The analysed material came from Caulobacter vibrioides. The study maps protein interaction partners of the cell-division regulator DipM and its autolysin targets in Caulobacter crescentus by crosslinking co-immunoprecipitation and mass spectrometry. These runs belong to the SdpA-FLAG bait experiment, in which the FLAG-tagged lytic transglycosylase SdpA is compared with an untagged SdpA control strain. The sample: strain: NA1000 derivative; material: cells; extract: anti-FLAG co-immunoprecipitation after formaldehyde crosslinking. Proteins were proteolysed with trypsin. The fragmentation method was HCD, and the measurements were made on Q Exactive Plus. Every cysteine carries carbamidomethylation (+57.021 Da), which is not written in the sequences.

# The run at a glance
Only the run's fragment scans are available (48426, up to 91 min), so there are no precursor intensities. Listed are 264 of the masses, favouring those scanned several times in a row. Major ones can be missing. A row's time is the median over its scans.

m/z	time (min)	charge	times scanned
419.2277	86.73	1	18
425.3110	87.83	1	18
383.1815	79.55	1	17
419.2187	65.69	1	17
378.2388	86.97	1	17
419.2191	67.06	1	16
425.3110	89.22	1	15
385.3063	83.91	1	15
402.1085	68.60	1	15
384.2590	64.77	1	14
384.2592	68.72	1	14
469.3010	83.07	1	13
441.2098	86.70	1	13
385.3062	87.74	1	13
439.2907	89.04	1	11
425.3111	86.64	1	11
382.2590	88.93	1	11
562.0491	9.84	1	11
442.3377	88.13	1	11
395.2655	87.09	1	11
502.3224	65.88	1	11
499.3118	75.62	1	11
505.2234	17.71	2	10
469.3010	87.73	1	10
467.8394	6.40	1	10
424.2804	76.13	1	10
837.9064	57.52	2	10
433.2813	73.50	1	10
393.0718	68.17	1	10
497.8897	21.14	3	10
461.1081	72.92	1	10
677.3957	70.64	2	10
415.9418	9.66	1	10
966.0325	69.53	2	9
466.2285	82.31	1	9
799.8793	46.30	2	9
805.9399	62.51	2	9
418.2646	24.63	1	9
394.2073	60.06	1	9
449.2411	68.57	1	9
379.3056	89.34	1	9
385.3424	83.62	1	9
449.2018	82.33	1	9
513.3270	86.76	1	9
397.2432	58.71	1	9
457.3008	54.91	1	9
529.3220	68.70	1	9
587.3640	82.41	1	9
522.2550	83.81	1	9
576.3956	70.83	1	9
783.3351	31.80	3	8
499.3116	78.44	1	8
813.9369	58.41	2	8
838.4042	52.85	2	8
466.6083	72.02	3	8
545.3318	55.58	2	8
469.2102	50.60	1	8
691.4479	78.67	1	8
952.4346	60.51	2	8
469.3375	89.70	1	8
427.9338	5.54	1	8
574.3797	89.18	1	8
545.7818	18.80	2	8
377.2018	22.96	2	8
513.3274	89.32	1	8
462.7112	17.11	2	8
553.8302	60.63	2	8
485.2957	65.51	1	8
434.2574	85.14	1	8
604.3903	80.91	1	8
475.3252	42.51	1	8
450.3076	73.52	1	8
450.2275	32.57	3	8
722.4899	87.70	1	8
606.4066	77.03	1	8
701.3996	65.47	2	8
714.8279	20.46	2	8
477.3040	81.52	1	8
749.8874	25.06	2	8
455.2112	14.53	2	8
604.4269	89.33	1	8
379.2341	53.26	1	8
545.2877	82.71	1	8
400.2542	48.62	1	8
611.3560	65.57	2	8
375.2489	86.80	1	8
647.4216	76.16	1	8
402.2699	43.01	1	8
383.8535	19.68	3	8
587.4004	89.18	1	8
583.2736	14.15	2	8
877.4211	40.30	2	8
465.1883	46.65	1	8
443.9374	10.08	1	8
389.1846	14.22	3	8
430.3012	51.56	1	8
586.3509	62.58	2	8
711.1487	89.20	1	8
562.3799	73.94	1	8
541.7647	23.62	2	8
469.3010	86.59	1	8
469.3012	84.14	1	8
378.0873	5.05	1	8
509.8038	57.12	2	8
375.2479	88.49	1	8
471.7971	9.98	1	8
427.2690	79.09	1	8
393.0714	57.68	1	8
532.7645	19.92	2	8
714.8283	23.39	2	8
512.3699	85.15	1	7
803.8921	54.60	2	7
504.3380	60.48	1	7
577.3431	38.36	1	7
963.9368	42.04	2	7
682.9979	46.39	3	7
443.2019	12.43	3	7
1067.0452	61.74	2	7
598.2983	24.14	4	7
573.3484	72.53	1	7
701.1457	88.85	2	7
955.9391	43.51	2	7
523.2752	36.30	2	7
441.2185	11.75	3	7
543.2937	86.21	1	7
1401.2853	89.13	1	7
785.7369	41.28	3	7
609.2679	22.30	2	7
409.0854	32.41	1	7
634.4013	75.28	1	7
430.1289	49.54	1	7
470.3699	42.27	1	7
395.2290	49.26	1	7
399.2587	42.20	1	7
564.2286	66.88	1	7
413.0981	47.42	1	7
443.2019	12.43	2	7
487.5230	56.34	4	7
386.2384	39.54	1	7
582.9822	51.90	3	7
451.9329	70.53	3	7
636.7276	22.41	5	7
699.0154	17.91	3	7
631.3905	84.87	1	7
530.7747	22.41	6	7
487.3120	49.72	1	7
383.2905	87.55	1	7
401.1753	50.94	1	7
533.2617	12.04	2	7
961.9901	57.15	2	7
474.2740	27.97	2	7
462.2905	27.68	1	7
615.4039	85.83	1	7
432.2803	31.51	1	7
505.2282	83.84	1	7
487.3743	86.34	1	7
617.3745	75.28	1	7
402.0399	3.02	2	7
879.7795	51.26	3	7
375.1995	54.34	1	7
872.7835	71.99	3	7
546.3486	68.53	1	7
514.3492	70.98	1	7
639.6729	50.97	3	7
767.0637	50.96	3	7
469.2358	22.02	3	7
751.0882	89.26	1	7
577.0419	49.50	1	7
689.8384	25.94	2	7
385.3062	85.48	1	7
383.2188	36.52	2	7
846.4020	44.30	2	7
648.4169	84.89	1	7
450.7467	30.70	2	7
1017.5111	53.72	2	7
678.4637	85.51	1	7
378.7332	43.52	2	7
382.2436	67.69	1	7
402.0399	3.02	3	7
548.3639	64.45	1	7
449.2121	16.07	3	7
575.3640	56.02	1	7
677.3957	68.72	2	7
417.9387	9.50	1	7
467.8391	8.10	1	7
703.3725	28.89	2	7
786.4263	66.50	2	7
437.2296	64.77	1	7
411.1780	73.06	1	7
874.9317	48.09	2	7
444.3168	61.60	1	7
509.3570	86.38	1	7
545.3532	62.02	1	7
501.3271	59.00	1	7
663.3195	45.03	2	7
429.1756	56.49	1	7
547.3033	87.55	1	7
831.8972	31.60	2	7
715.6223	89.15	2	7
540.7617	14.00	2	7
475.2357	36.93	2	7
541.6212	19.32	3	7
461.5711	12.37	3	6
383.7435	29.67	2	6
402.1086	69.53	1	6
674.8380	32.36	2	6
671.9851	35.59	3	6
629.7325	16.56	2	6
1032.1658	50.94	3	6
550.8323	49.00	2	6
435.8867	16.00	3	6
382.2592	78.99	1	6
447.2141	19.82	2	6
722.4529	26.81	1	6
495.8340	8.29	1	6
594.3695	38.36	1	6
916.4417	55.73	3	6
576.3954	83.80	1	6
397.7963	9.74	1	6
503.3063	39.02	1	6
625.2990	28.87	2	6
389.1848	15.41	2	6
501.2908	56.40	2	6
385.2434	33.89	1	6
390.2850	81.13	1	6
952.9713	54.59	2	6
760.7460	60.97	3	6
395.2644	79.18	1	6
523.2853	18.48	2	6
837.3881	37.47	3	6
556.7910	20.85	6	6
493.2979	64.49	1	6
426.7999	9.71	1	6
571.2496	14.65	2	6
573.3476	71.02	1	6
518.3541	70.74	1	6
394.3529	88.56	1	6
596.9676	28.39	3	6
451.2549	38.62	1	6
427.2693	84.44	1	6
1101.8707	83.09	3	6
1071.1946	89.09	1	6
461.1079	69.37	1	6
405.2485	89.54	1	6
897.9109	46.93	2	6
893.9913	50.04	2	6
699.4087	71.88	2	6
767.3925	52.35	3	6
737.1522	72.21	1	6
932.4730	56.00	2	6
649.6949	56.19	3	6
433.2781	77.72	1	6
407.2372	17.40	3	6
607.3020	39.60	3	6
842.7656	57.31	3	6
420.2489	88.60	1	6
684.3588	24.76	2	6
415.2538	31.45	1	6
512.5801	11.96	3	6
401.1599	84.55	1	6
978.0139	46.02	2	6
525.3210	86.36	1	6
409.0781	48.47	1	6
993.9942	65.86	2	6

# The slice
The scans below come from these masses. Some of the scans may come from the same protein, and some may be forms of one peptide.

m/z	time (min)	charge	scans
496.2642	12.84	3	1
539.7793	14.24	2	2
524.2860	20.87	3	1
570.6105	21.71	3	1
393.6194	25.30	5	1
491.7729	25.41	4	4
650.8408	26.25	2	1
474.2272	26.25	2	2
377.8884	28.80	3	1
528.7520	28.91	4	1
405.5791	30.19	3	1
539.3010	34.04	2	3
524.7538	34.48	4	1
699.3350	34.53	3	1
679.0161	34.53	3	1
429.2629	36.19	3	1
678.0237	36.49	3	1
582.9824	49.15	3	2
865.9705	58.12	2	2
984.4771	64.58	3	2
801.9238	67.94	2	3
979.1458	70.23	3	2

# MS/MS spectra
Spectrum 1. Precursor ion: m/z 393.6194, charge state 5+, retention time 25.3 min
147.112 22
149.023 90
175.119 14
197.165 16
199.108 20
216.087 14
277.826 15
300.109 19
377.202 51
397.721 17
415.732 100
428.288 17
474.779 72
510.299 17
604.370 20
Sequence: KIVIEHLDADPEKVTEK
Est. probability: 0.90
Lower-ranked matches: none in contention
Peak annotations: 147.112 y1, 377.202 y3, 415.732 y7++, 474.779 b8++, 510.299 b9++, 604.370 y5

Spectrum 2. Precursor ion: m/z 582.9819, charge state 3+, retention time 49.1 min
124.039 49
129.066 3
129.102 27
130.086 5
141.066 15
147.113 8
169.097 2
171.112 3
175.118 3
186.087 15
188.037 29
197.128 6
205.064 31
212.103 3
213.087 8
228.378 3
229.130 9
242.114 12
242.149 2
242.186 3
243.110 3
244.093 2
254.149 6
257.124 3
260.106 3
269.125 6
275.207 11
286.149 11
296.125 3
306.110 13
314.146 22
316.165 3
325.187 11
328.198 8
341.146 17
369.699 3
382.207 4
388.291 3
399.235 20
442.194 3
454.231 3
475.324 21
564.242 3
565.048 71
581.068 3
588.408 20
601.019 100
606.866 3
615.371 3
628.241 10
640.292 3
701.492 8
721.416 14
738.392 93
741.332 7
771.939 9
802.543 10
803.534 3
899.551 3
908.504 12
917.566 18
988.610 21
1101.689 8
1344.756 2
Sequence: GM[Oxidation]TPDQLADTLISLKK
Est. probability: 0.99
Lower-ranked matches: none in contention
Peak annotations: 129.102 y1-H2O, 130.086 y1-NH3, 141.066 b2-CH4SO, 147.113 y1, 205.064 b2, 242.114 b3-CH4SO, 275.207 y2, 306.110 b3, 341.146 internal-PDQ, 388.291 y3, 442.194 internal-TPDQ, 454.231 internal-PDQL, 475.324 y4, 588.408 y5, 606.866 y11-NH3++, 615.371 y11++, 628.241 b6-H2O, 640.292 internal-PDQLAD, 701.492 y6, 721.416 y13++, 741.332 b7-H2O, 771.939 y14++, 802.543 y7, 899.551 y8-H2O, 917.566 y8, 988.610 y9, 1101.689 y10

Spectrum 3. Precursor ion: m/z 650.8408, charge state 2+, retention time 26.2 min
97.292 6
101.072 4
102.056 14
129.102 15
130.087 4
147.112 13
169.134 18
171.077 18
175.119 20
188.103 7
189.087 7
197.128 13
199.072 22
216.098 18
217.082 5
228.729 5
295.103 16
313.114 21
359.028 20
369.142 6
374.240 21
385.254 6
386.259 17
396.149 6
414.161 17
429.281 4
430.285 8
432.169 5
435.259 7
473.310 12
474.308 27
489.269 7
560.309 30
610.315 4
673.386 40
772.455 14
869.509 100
Sequence: ESNTPVIADGGIK
Est. probability: 0.99
Lower-ranked matches: none in contention
Peak annotations: 102.056 a1, 129.102 y1-H2O, 130.087 y1-NH3, 147.112 y1, 169.134 internal-PV-CO, 188.103 internal-NT-CO, 189.087 a2, 197.128 internal-PV, 199.072 b2-H2O, 216.098 internal-NT, 217.082 b2, 313.114 b3-H2O, 374.240 y4, 414.161 b4-H2O, 432.169 b4, 435.259 y9++, 489.269 y5, 560.309 y6, 673.386 y7, 772.455 y8, 869.509 y9

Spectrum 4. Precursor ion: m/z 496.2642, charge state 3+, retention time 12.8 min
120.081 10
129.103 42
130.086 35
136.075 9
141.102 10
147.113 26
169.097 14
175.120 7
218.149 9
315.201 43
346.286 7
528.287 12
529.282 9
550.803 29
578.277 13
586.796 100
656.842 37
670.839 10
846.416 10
Sequence: RATAQLMERDPAK
Est. probability: 0.99
Lower-ranked matches: none in contention
Peak annotations: 129.103 y1-H2O, 130.086 y1-NH3, 141.102 internal-PA-CO, 147.113 y1, 169.097 internal-PA, 218.149 y2, 315.201 y3, 528.287 b5, 529.282 b9++, 578.277 b10-NH3++, 586.796 b10++, 656.842 y12-H2O++, 670.839 b12++, 846.416 y7

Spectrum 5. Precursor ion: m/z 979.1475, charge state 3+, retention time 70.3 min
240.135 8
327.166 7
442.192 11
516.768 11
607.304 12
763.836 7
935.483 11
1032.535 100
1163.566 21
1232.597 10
Sequence: EGLTFDDVLLEPAASDVMPTQVTTETR
Est. probability: 0.60
Lower-ranked matches: none of these (prob. 0.40)
Peak annotations: 240.135 internal-PAA, 327.166 internal-PTQ, 442.192 internal-PAASD, 516.768 y9++, 607.304 y5, 935.483 y8, 1032.535 y9, 1163.566 y10, 1232.597 b11

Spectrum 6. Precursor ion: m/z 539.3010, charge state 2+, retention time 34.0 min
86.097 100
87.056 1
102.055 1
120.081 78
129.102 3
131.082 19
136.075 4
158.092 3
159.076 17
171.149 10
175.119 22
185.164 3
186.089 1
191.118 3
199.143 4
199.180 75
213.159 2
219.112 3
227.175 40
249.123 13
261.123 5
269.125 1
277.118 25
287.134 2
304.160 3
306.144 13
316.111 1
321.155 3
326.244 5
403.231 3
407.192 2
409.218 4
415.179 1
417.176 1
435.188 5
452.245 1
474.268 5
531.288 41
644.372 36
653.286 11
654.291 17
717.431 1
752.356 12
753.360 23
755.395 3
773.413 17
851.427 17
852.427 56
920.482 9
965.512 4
Sequence: LIVVDEAYR
Est. probability: 0.99
Lower-ranked matches: none in contention
Peak annotations: 86.097 Imm-L/I, 102.055 Imm-E, 136.075 Imm-Y, 158.092 y1-NH3, 171.149 internal-VV-CO, 175.119 y1, 185.164 internal-IV-CO, 199.143 internal-VV, 199.180 a2, 213.159 internal-IV, 227.175 b2, 261.123 y4-NH3++, 316.111 internal-DEA, 321.155 y2-NH3, 326.244 b3, 409.218 y3, 415.179 internal-VDEA, 653.286 y5, 752.356 y6, 851.427 y7
Likely also present: SAFEIGAVER [z=2] - 159.076 b2, 304.160 y2, 306.144 b3, 403.231 y3, 435.188 b4, 474.268 y4, 531.288 y5, 644.372 y6, 773.413 y7, 920.482 y8

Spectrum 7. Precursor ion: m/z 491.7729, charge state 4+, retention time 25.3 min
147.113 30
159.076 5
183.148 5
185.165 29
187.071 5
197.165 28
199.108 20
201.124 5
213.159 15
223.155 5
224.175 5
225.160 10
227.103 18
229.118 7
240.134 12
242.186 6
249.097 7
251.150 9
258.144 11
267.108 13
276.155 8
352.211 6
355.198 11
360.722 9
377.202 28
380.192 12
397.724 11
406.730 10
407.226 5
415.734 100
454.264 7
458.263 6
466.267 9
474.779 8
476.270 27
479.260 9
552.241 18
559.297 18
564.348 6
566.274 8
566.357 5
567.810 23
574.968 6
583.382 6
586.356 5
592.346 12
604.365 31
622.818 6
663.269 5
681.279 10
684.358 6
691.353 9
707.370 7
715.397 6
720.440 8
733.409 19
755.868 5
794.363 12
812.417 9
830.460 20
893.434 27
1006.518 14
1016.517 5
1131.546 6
Same neutral mass as scan 1, in a different charge state and at about the same time. The peaks in common include scan 1's b8++, y1, y3, y5 and y7++.
Sequence: KIVIEHLDADPEKVTEK
Est. probability: 0.99
Lower-ranked matches: none in contention
Peak annotations: 147.113 y1, 159.076 internal-DA-CO, 185.165 internal-IV-CO, 187.071 internal-DA, 199.108 internal-PE-CO, 201.124 internal-VT, 213.159 internal-IV, 223.155 internal-HL-CO, 224.175 b2-H2O, 225.160 b2-NH3, 227.103 internal-PE, 229.118 internal-LD, 242.186 b2, 249.097 internal-EH-H2O, 251.150 internal-HL, 258.144 y2-H2O, 267.108 internal-EH, 276.155 y2, 352.211 b6-NH3++, 355.198 internal-PEK, 360.722 b6++, 377.202 y3, 380.192 internal-IEH, 406.730 y7-H2O++, 415.734 y7++, 454.264 internal-PEKV, 458.263 y4-H2O, 466.267 b8-NH3++, 474.779 b8++, 476.270 y4, 479.260 internal-VIEH, 559.297 b10-NH3++, 566.274 y10++, 566.357 b5-NH3, 567.810 b10++, 574.968 y15+++, 583.382 b5, 586.356 y5-H2O, 604.365 y5, 622.818 y11++, 684.358 internal-PEKVTE, 691.353 y12++, 715.397 y6-H2O, 720.440 b6, 733.409 y6, 755.868 y13++, 812.417 y14++, 830.460 y7, 1016.517 y9, 1131.546 y10

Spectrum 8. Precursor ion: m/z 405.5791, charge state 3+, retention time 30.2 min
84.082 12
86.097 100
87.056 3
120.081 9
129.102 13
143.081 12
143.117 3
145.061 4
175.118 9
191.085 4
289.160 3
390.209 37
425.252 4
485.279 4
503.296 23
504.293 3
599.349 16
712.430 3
Sequence: GSGKLVGILTNR
Est. probability: 0.99
Lower-ranked matches: none in contention
Peak annotations: 84.082 Imm-K-NH3, 86.097 Imm-L/I, 87.056 Imm-N, 145.061 b2, 175.118 y1, 289.160 y2, 390.209 y3, 425.252 b5-H2O, 485.279 y4-H2O, 503.296 y4, 599.349 b7, 712.430 b8

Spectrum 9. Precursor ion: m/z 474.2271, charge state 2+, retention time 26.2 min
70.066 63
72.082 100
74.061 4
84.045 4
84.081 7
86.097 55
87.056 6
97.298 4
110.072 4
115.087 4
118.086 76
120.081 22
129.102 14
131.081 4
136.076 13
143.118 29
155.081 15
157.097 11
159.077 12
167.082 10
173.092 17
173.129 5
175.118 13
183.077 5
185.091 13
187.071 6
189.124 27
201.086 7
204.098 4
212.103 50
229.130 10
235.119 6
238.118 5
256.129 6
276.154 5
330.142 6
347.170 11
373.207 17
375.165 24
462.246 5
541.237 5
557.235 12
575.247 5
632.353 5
Sequence: EAPNYPSAV
Est. probability: 0.99
Lower-ranked matches: none in contention
Peak annotations: 70.066 Imm-P, 72.082 Imm-V, 84.045 Imm-E-H2O, 87.056 Imm-N, 118.086 y1, 131.081 internal-SA-CO, 136.076 Imm-Y, 157.097 internal-PS-CO, 159.077 internal-SA, 167.082 internal-PS-H2O, 173.092 a2, 183.077 b2-H2O, 185.091 internal-PS, 189.124 y2, 201.086 b2, 212.103 internal-PN, 238.118 internal-PSA-H2O, 256.129 internal-PSA, 276.154 y3, 373.207 y4, 375.165 internal-PNY, 557.235 b5-H2O, 575.247 b5

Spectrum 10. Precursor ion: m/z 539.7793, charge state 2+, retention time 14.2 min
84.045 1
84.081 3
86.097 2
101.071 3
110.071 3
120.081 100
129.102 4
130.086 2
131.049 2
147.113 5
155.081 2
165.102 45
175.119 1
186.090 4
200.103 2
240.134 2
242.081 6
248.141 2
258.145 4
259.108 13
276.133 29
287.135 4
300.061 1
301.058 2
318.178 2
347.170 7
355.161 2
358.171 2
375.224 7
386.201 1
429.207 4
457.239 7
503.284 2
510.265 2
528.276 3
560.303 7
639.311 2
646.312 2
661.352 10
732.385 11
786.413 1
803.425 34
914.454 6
Sequence: FQAATGQVEK
Est. probability: 0.99
Lower-ranked matches: none in contention
Peak annotations: 84.045 Imm-E-H2O, 84.081 Imm-K-NH3, 101.071 Imm-Q, 120.081 Imm-F, 129.102 y1-H2O, 130.086 y1-NH3, 147.113 y1, 200.103 internal-QA, 248.141 a2, 258.145 y2-H2O, 259.108 b2-NH3, 276.133 b2, 287.135 internal-TGQ, 347.170 b3, 358.171 internal-ATGQ, 375.224 y3, 386.201 internal-TGQV, 457.239 y9-H2O++, 503.284 y4, 560.303 y5, 661.352 y6, 732.385 y7, 803.425 y8

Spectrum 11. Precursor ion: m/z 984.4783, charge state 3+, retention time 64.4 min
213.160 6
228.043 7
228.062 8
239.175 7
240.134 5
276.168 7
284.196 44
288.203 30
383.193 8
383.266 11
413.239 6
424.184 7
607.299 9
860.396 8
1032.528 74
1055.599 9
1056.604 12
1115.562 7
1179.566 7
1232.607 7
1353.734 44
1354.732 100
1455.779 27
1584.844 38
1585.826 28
Sequence: EGLTFDDVLLEPAASDVM[Oxidation]PTQVTTETR
Est. probability: 0.60
Lower-ranked matches: none of these (prob. 0.40)
Peak annotations: 240.134 internal-PAA, 276.168 y2, 383.193 b4-H2O, 607.299 y5, 1032.528 y9, 1115.562 y10-CH4SO, 1179.566 y10, 1232.607 b11

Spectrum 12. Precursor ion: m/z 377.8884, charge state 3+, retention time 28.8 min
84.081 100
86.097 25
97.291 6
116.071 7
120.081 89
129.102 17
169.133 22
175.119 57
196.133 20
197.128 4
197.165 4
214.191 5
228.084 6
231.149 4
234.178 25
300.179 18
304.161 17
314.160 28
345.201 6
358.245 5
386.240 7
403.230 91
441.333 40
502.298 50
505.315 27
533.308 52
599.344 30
Sequence: KISGFPVVER
Est. probability: 0.99
Lower-ranked matches: none in contention
Peak annotations: 84.081 Imm-K-NH3, 86.097 Imm-L/I, 120.081 Imm-F, 169.133 internal-PV-CO, 175.119 y1, 197.128 internal-PV, 214.191 a2, 300.179 y5++, 304.161 y2, 358.245 a4, 386.240 b4, 403.230 y3, 502.298 y4, 505.315 a5, 533.308 b5

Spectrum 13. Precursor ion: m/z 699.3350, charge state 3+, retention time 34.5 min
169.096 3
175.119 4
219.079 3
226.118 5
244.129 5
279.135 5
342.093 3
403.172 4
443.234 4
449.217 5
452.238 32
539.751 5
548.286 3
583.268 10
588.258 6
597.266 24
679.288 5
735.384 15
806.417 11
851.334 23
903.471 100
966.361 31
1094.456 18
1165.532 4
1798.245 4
Sequence: DMRFEGDDKVPASQLMTR
Est. probability: 0.99
Lower-ranked matches: none in contention
Peak annotations: 169.096 internal-PA, 175.119 y1, 219.079 a2, 244.129 internal-DK, 403.172 b3, 443.234 y8-H2O++, 452.238 y8++, 588.258 b10-H2O++, 597.266 b10++, 679.288 b5, 735.384 y6, 806.417 y7, 851.334 b7, 903.471 y8, 966.361 b8, 1094.456 b9

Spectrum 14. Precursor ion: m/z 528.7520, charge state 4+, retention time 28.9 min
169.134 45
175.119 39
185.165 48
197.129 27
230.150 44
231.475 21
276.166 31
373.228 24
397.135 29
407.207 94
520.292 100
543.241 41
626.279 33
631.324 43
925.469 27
Sequence: DM[Oxidation]RFEGDDKVPASQLMTR
Est. probability: 0.90
Lower-ranked matches: none in contention
Peak annotations: 169.134 internal-VP-CO, 175.119 y1, 197.129 internal-VP, 276.166 y2, 407.207 y3, 520.292 y4, 631.324 y5-NH3, 925.469 y16++

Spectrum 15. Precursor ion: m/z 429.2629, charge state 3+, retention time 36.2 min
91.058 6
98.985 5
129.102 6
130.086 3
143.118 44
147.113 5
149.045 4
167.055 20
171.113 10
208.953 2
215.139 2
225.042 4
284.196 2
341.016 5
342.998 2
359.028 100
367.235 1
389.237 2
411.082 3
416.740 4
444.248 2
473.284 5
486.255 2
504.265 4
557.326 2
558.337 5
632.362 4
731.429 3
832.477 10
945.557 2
Sequence: AVGLITVKDIEK
Est. probability: 0.99
Lower-ranked matches: none in contention
Peak annotations: 129.102 y1-H2O, 130.086 y1-NH3, 143.118 a2, 147.113 y1, 171.113 b2, 284.196 internal-GLI, 389.237 y3, 416.740 y7++, 444.248 internal-TVKD, 473.284 y8++, 486.255 y4-H2O, 504.265 y4, 558.337 y10++, 632.362 y5, 731.429 y6, 832.477 y7, 945.557 y8

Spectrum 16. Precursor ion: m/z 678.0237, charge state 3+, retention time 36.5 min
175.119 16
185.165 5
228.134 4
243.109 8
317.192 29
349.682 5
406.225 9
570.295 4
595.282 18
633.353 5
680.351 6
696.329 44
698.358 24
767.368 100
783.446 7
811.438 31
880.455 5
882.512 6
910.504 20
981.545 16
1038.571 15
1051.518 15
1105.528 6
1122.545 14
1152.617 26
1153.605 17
Sequence: EANRVQIVAGNIATYDAAR
Est. probability: 0.99
Lower-ranked matches: none in contention
Peak annotations: 175.119 y1, 228.134 internal-VQ, 243.109 internal-AGN, 317.192 y3, 349.682 b6++, 406.225 b7++, 570.295 b5, 595.282 y5, 633.353 b12++, 680.351 b6-H2O, 696.329 y6, 698.358 b6, 767.368 y7, 783.446 a7, 811.438 b7, 880.455 y8, 882.512 a8, 910.504 b8, 981.545 b9, 1038.571 b10, 1051.518 y10, 1105.528 y11-NH3, 1122.545 y11, 1152.617 b11

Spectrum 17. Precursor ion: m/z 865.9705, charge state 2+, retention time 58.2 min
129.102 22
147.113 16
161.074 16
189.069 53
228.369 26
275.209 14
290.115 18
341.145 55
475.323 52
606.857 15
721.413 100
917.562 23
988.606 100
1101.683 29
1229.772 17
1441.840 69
Compared with scan 2, the neutral mass is about 16.00 Da lighter. Shared peaks include that scan's y1, y2, y4, y8, y9, y10 and y13++. Shifted by that mass: scan 2's b2 to 189.069, b3 to 290.115.
Sequence: GMTPDQLADTLISLKK
Est. probability: 0.99
Lower-ranked matches: none in contention
Peak annotations: 129.102 y1-H2O, 147.113 y1, 161.074 a2, 189.069 b2, 275.209 y2, 290.115 b3, 341.145 internal-PDQ, 475.323 y4, 606.857 y11-NH3++, 721.413 y13++, 917.562 y8, 988.606 y9, 1101.683 y10, 1441.840 y13

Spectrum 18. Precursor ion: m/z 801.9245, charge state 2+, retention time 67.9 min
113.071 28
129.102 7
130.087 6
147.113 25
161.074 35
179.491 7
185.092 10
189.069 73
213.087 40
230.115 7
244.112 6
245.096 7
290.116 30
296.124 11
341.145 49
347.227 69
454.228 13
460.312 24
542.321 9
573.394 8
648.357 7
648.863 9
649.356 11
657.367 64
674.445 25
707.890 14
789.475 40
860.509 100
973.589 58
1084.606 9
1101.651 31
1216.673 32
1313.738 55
Compared with scan 17, this peptide measures about 128.09 Da lighter. Shared peaks include that scan's b2, b3 and y1. Shifted by that mass: that scan's y4 to 347.227 (y3 here), y8 to 789.475 (y7 here), y9 to 860.509 (y8 here), y10 to 973.589 (y9 here), y13 to 1313.738 (y12 here).
Sequence: GMTPDQLADTLISLK
Est. probability: 0.99
Lower-ranked matches: none in contention
Peak annotations: 129.102 y1-H2O, 130.087 y1-NH3, 147.113 y1, 161.074 a2, 185.092 internal-PD-CO, 189.069 b2, 213.087 internal-PD, 290.116 b3, 341.145 internal-PDQ, 347.227 y3, 454.228 internal-PDQL, 460.312 y4, 542.321 y10-H2O++, 573.394 y5, 648.357 y12-H2O++, 648.863 y12-NH3++, 657.367 y12++, 674.445 y6, 707.890 y13++, 789.475 y7, 860.509 y8, 973.589 y9, 1101.651 y10, 1216.673 y11, 1313.738 y12

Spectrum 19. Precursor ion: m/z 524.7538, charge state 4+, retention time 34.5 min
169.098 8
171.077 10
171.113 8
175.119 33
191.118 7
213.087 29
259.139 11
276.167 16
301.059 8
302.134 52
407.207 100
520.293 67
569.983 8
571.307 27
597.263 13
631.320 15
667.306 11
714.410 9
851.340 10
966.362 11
Same neutral mass as scan 13, at another charge and at about the same time. Shared peaks include that scan's b7, b8, b10++ and y1.
Sequence: DMRFEGDDKVPASQLMTR
Est. probability: 0.90
Lower-ranked matches: none in contention
Peak annotations: 169.098 internal-PA, 175.119 y1, 259.139 y2-NH3, 276.167 y2, 407.207 y3, 520.293 y4, 597.263 b10++, 631.320 y5-NH3, 851.340 b7, 966.362 b8

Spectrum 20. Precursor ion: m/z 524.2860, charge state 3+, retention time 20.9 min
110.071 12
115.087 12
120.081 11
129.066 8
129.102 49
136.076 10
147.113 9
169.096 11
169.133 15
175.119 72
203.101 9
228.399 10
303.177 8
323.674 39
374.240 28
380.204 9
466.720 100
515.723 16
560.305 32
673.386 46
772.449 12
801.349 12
Relative to scan 3, this peptide measures about 270.17 Da heavier. Recurring here: that scan's y1, y4, y6, y7 and y8.
Sequence: AAKESNTPVIADGGIK
Est. probability: 0.90
Lower-ranked matches: none in contention
Peak annotations: 115.087 a2, 129.102 y1-H2O, 147.113 y1, 374.240 y4, 560.305 y6, 673.386 y7, 772.449 y8

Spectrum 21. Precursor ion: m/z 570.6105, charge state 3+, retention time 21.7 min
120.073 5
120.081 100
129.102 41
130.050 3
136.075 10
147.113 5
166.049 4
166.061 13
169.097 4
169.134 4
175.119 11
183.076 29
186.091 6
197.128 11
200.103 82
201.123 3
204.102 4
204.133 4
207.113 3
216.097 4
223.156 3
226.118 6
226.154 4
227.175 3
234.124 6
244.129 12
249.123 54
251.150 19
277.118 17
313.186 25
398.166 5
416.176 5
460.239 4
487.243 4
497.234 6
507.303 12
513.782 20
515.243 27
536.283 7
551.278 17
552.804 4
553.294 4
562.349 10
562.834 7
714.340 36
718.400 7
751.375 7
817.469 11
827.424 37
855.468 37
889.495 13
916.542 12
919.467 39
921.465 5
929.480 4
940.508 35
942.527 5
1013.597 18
Sequence: FEGDDKVPASQLM[Oxidation]TR
Est. probability: 0.90
Lower-ranked matches: none in contention
Peak annotations: 120.081 Imm-F, 175.119 y1, 249.123 a2, 277.118 b2, 416.176 internal-GDDK, 460.239 y8++, 536.283 y4, 751.375 y6, 855.468 y8-CH4SO, 919.467 y8
Likely also present: AQILYSTTSR [z=2] - 200.103 b2, 313.186 b3, 551.278 y5, 714.340 y6, 827.424 y7, 940.508 y8

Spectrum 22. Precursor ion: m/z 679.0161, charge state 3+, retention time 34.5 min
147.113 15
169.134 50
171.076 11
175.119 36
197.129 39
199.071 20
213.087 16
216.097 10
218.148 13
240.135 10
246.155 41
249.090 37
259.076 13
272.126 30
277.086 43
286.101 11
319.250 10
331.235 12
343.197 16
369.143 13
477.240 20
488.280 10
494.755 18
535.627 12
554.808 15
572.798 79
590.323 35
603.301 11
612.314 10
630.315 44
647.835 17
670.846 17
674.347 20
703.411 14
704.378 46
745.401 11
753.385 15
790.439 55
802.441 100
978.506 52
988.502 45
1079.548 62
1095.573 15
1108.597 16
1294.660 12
Compared with scan 3, the neutral mass is about 734.36 Da heavier. Recurring here: scan 3's y1. Moved by the same mass, divided by the ion's charge: that scan's y4 to 1108.597 (y11 here), y6 to 1294.660 (y13 here), y9++ to 802.441 (y16++ here).
Sequence: ESNTPVIADGGIKYSGDLAK
Est. probability: 0.99
Lower-ranked matches: none in contention
Peak annotations: 147.113 y1, 199.071 b2-H2O, 218.148 y2, 331.235 y3, 554.808 y11++, 590.323 y6, 603.301 y12-H2O++, 612.314 y12++, 647.835 y13++, 704.378 y14++, 745.401 y15-NH3++, 753.385 y7, 802.441 y16++, 1108.597 y11, 1294.660 y13
Likely also present: M[Oxidation]ETGMSLLNSTR [z=2] - 175.119 y1, 277.086 b2, 477.240 y4, 703.411 y6, 790.439 y7, 978.506 y9, 1079.548 y10

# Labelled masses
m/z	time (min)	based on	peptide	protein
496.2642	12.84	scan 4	RATAQLMERDPAK	greB
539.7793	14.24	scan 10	FQAATGQVEK	rpmC
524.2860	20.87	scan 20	AAKESNTPVIADGGIK	guaB
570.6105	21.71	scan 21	FEGDDKVPASQLM[Oxidation]TR	guaB
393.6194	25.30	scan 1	KIVIEHLDADPEKVTEK	acpP
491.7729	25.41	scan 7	KIVIEHLDADPEKVTEK	acpP
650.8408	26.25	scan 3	ESNTPVIADGGIK	guaB
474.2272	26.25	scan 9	EAPNYPSAV	guaB
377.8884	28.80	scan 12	KISGFPVVER	guaB
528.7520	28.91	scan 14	DM[Oxidation]RFEGDDKVPASQLMTR	guaB
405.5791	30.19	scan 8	GSGKLVGILTNR	guaB
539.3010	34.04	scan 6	LIVVDEAYR	guaB
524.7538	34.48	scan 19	DMRFEGDDKVPASQLMTR	guaB
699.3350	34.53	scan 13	DMRFEGDDKVPASQLMTR	guaB
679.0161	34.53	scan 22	ESNTPVIADGGIKYSGDLAK	guaB
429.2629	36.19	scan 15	AVGLITVKDIEK	guaB
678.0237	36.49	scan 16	EANRVQIVAGNIATYDAAR	guaB
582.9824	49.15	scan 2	GM[Oxidation]TPDQLADTLISLKK	rpmC
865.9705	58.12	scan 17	GMTPDQLADTLISLKK	rpmC
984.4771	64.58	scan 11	EGLTFDDVLLEPAASDVM[Oxidation]PTQVTTETR (uncertain)	guaB, if the peptide is right
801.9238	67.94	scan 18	GMTPDQLADTLISLK	rpmC
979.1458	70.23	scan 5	EGLTFDDVLLEPAASDVMPTQVTTETR (uncertain)	guaB, if the peptide is right

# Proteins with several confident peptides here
- Scans 2, 10, 17 and 18: 3 peptides of Large ribosomal subunit protein uL29 (rpmC, B8H4E2). These scans cover residues 8-23 and 30-39 of its 63 residues.
- Scans 3, 6, 8, 9, 12, 13, 14, 15, 16, 19, 20, 21 and 22: 11 peptides of Inosine-5'-monophosphate dehydrogenase (guaB, A0A0H3C768). These scans cover residues 115-154, 181-201, 265-283, 325-347 and 479-487 of its 487 residues. Scans 5 and 11 may belong here too.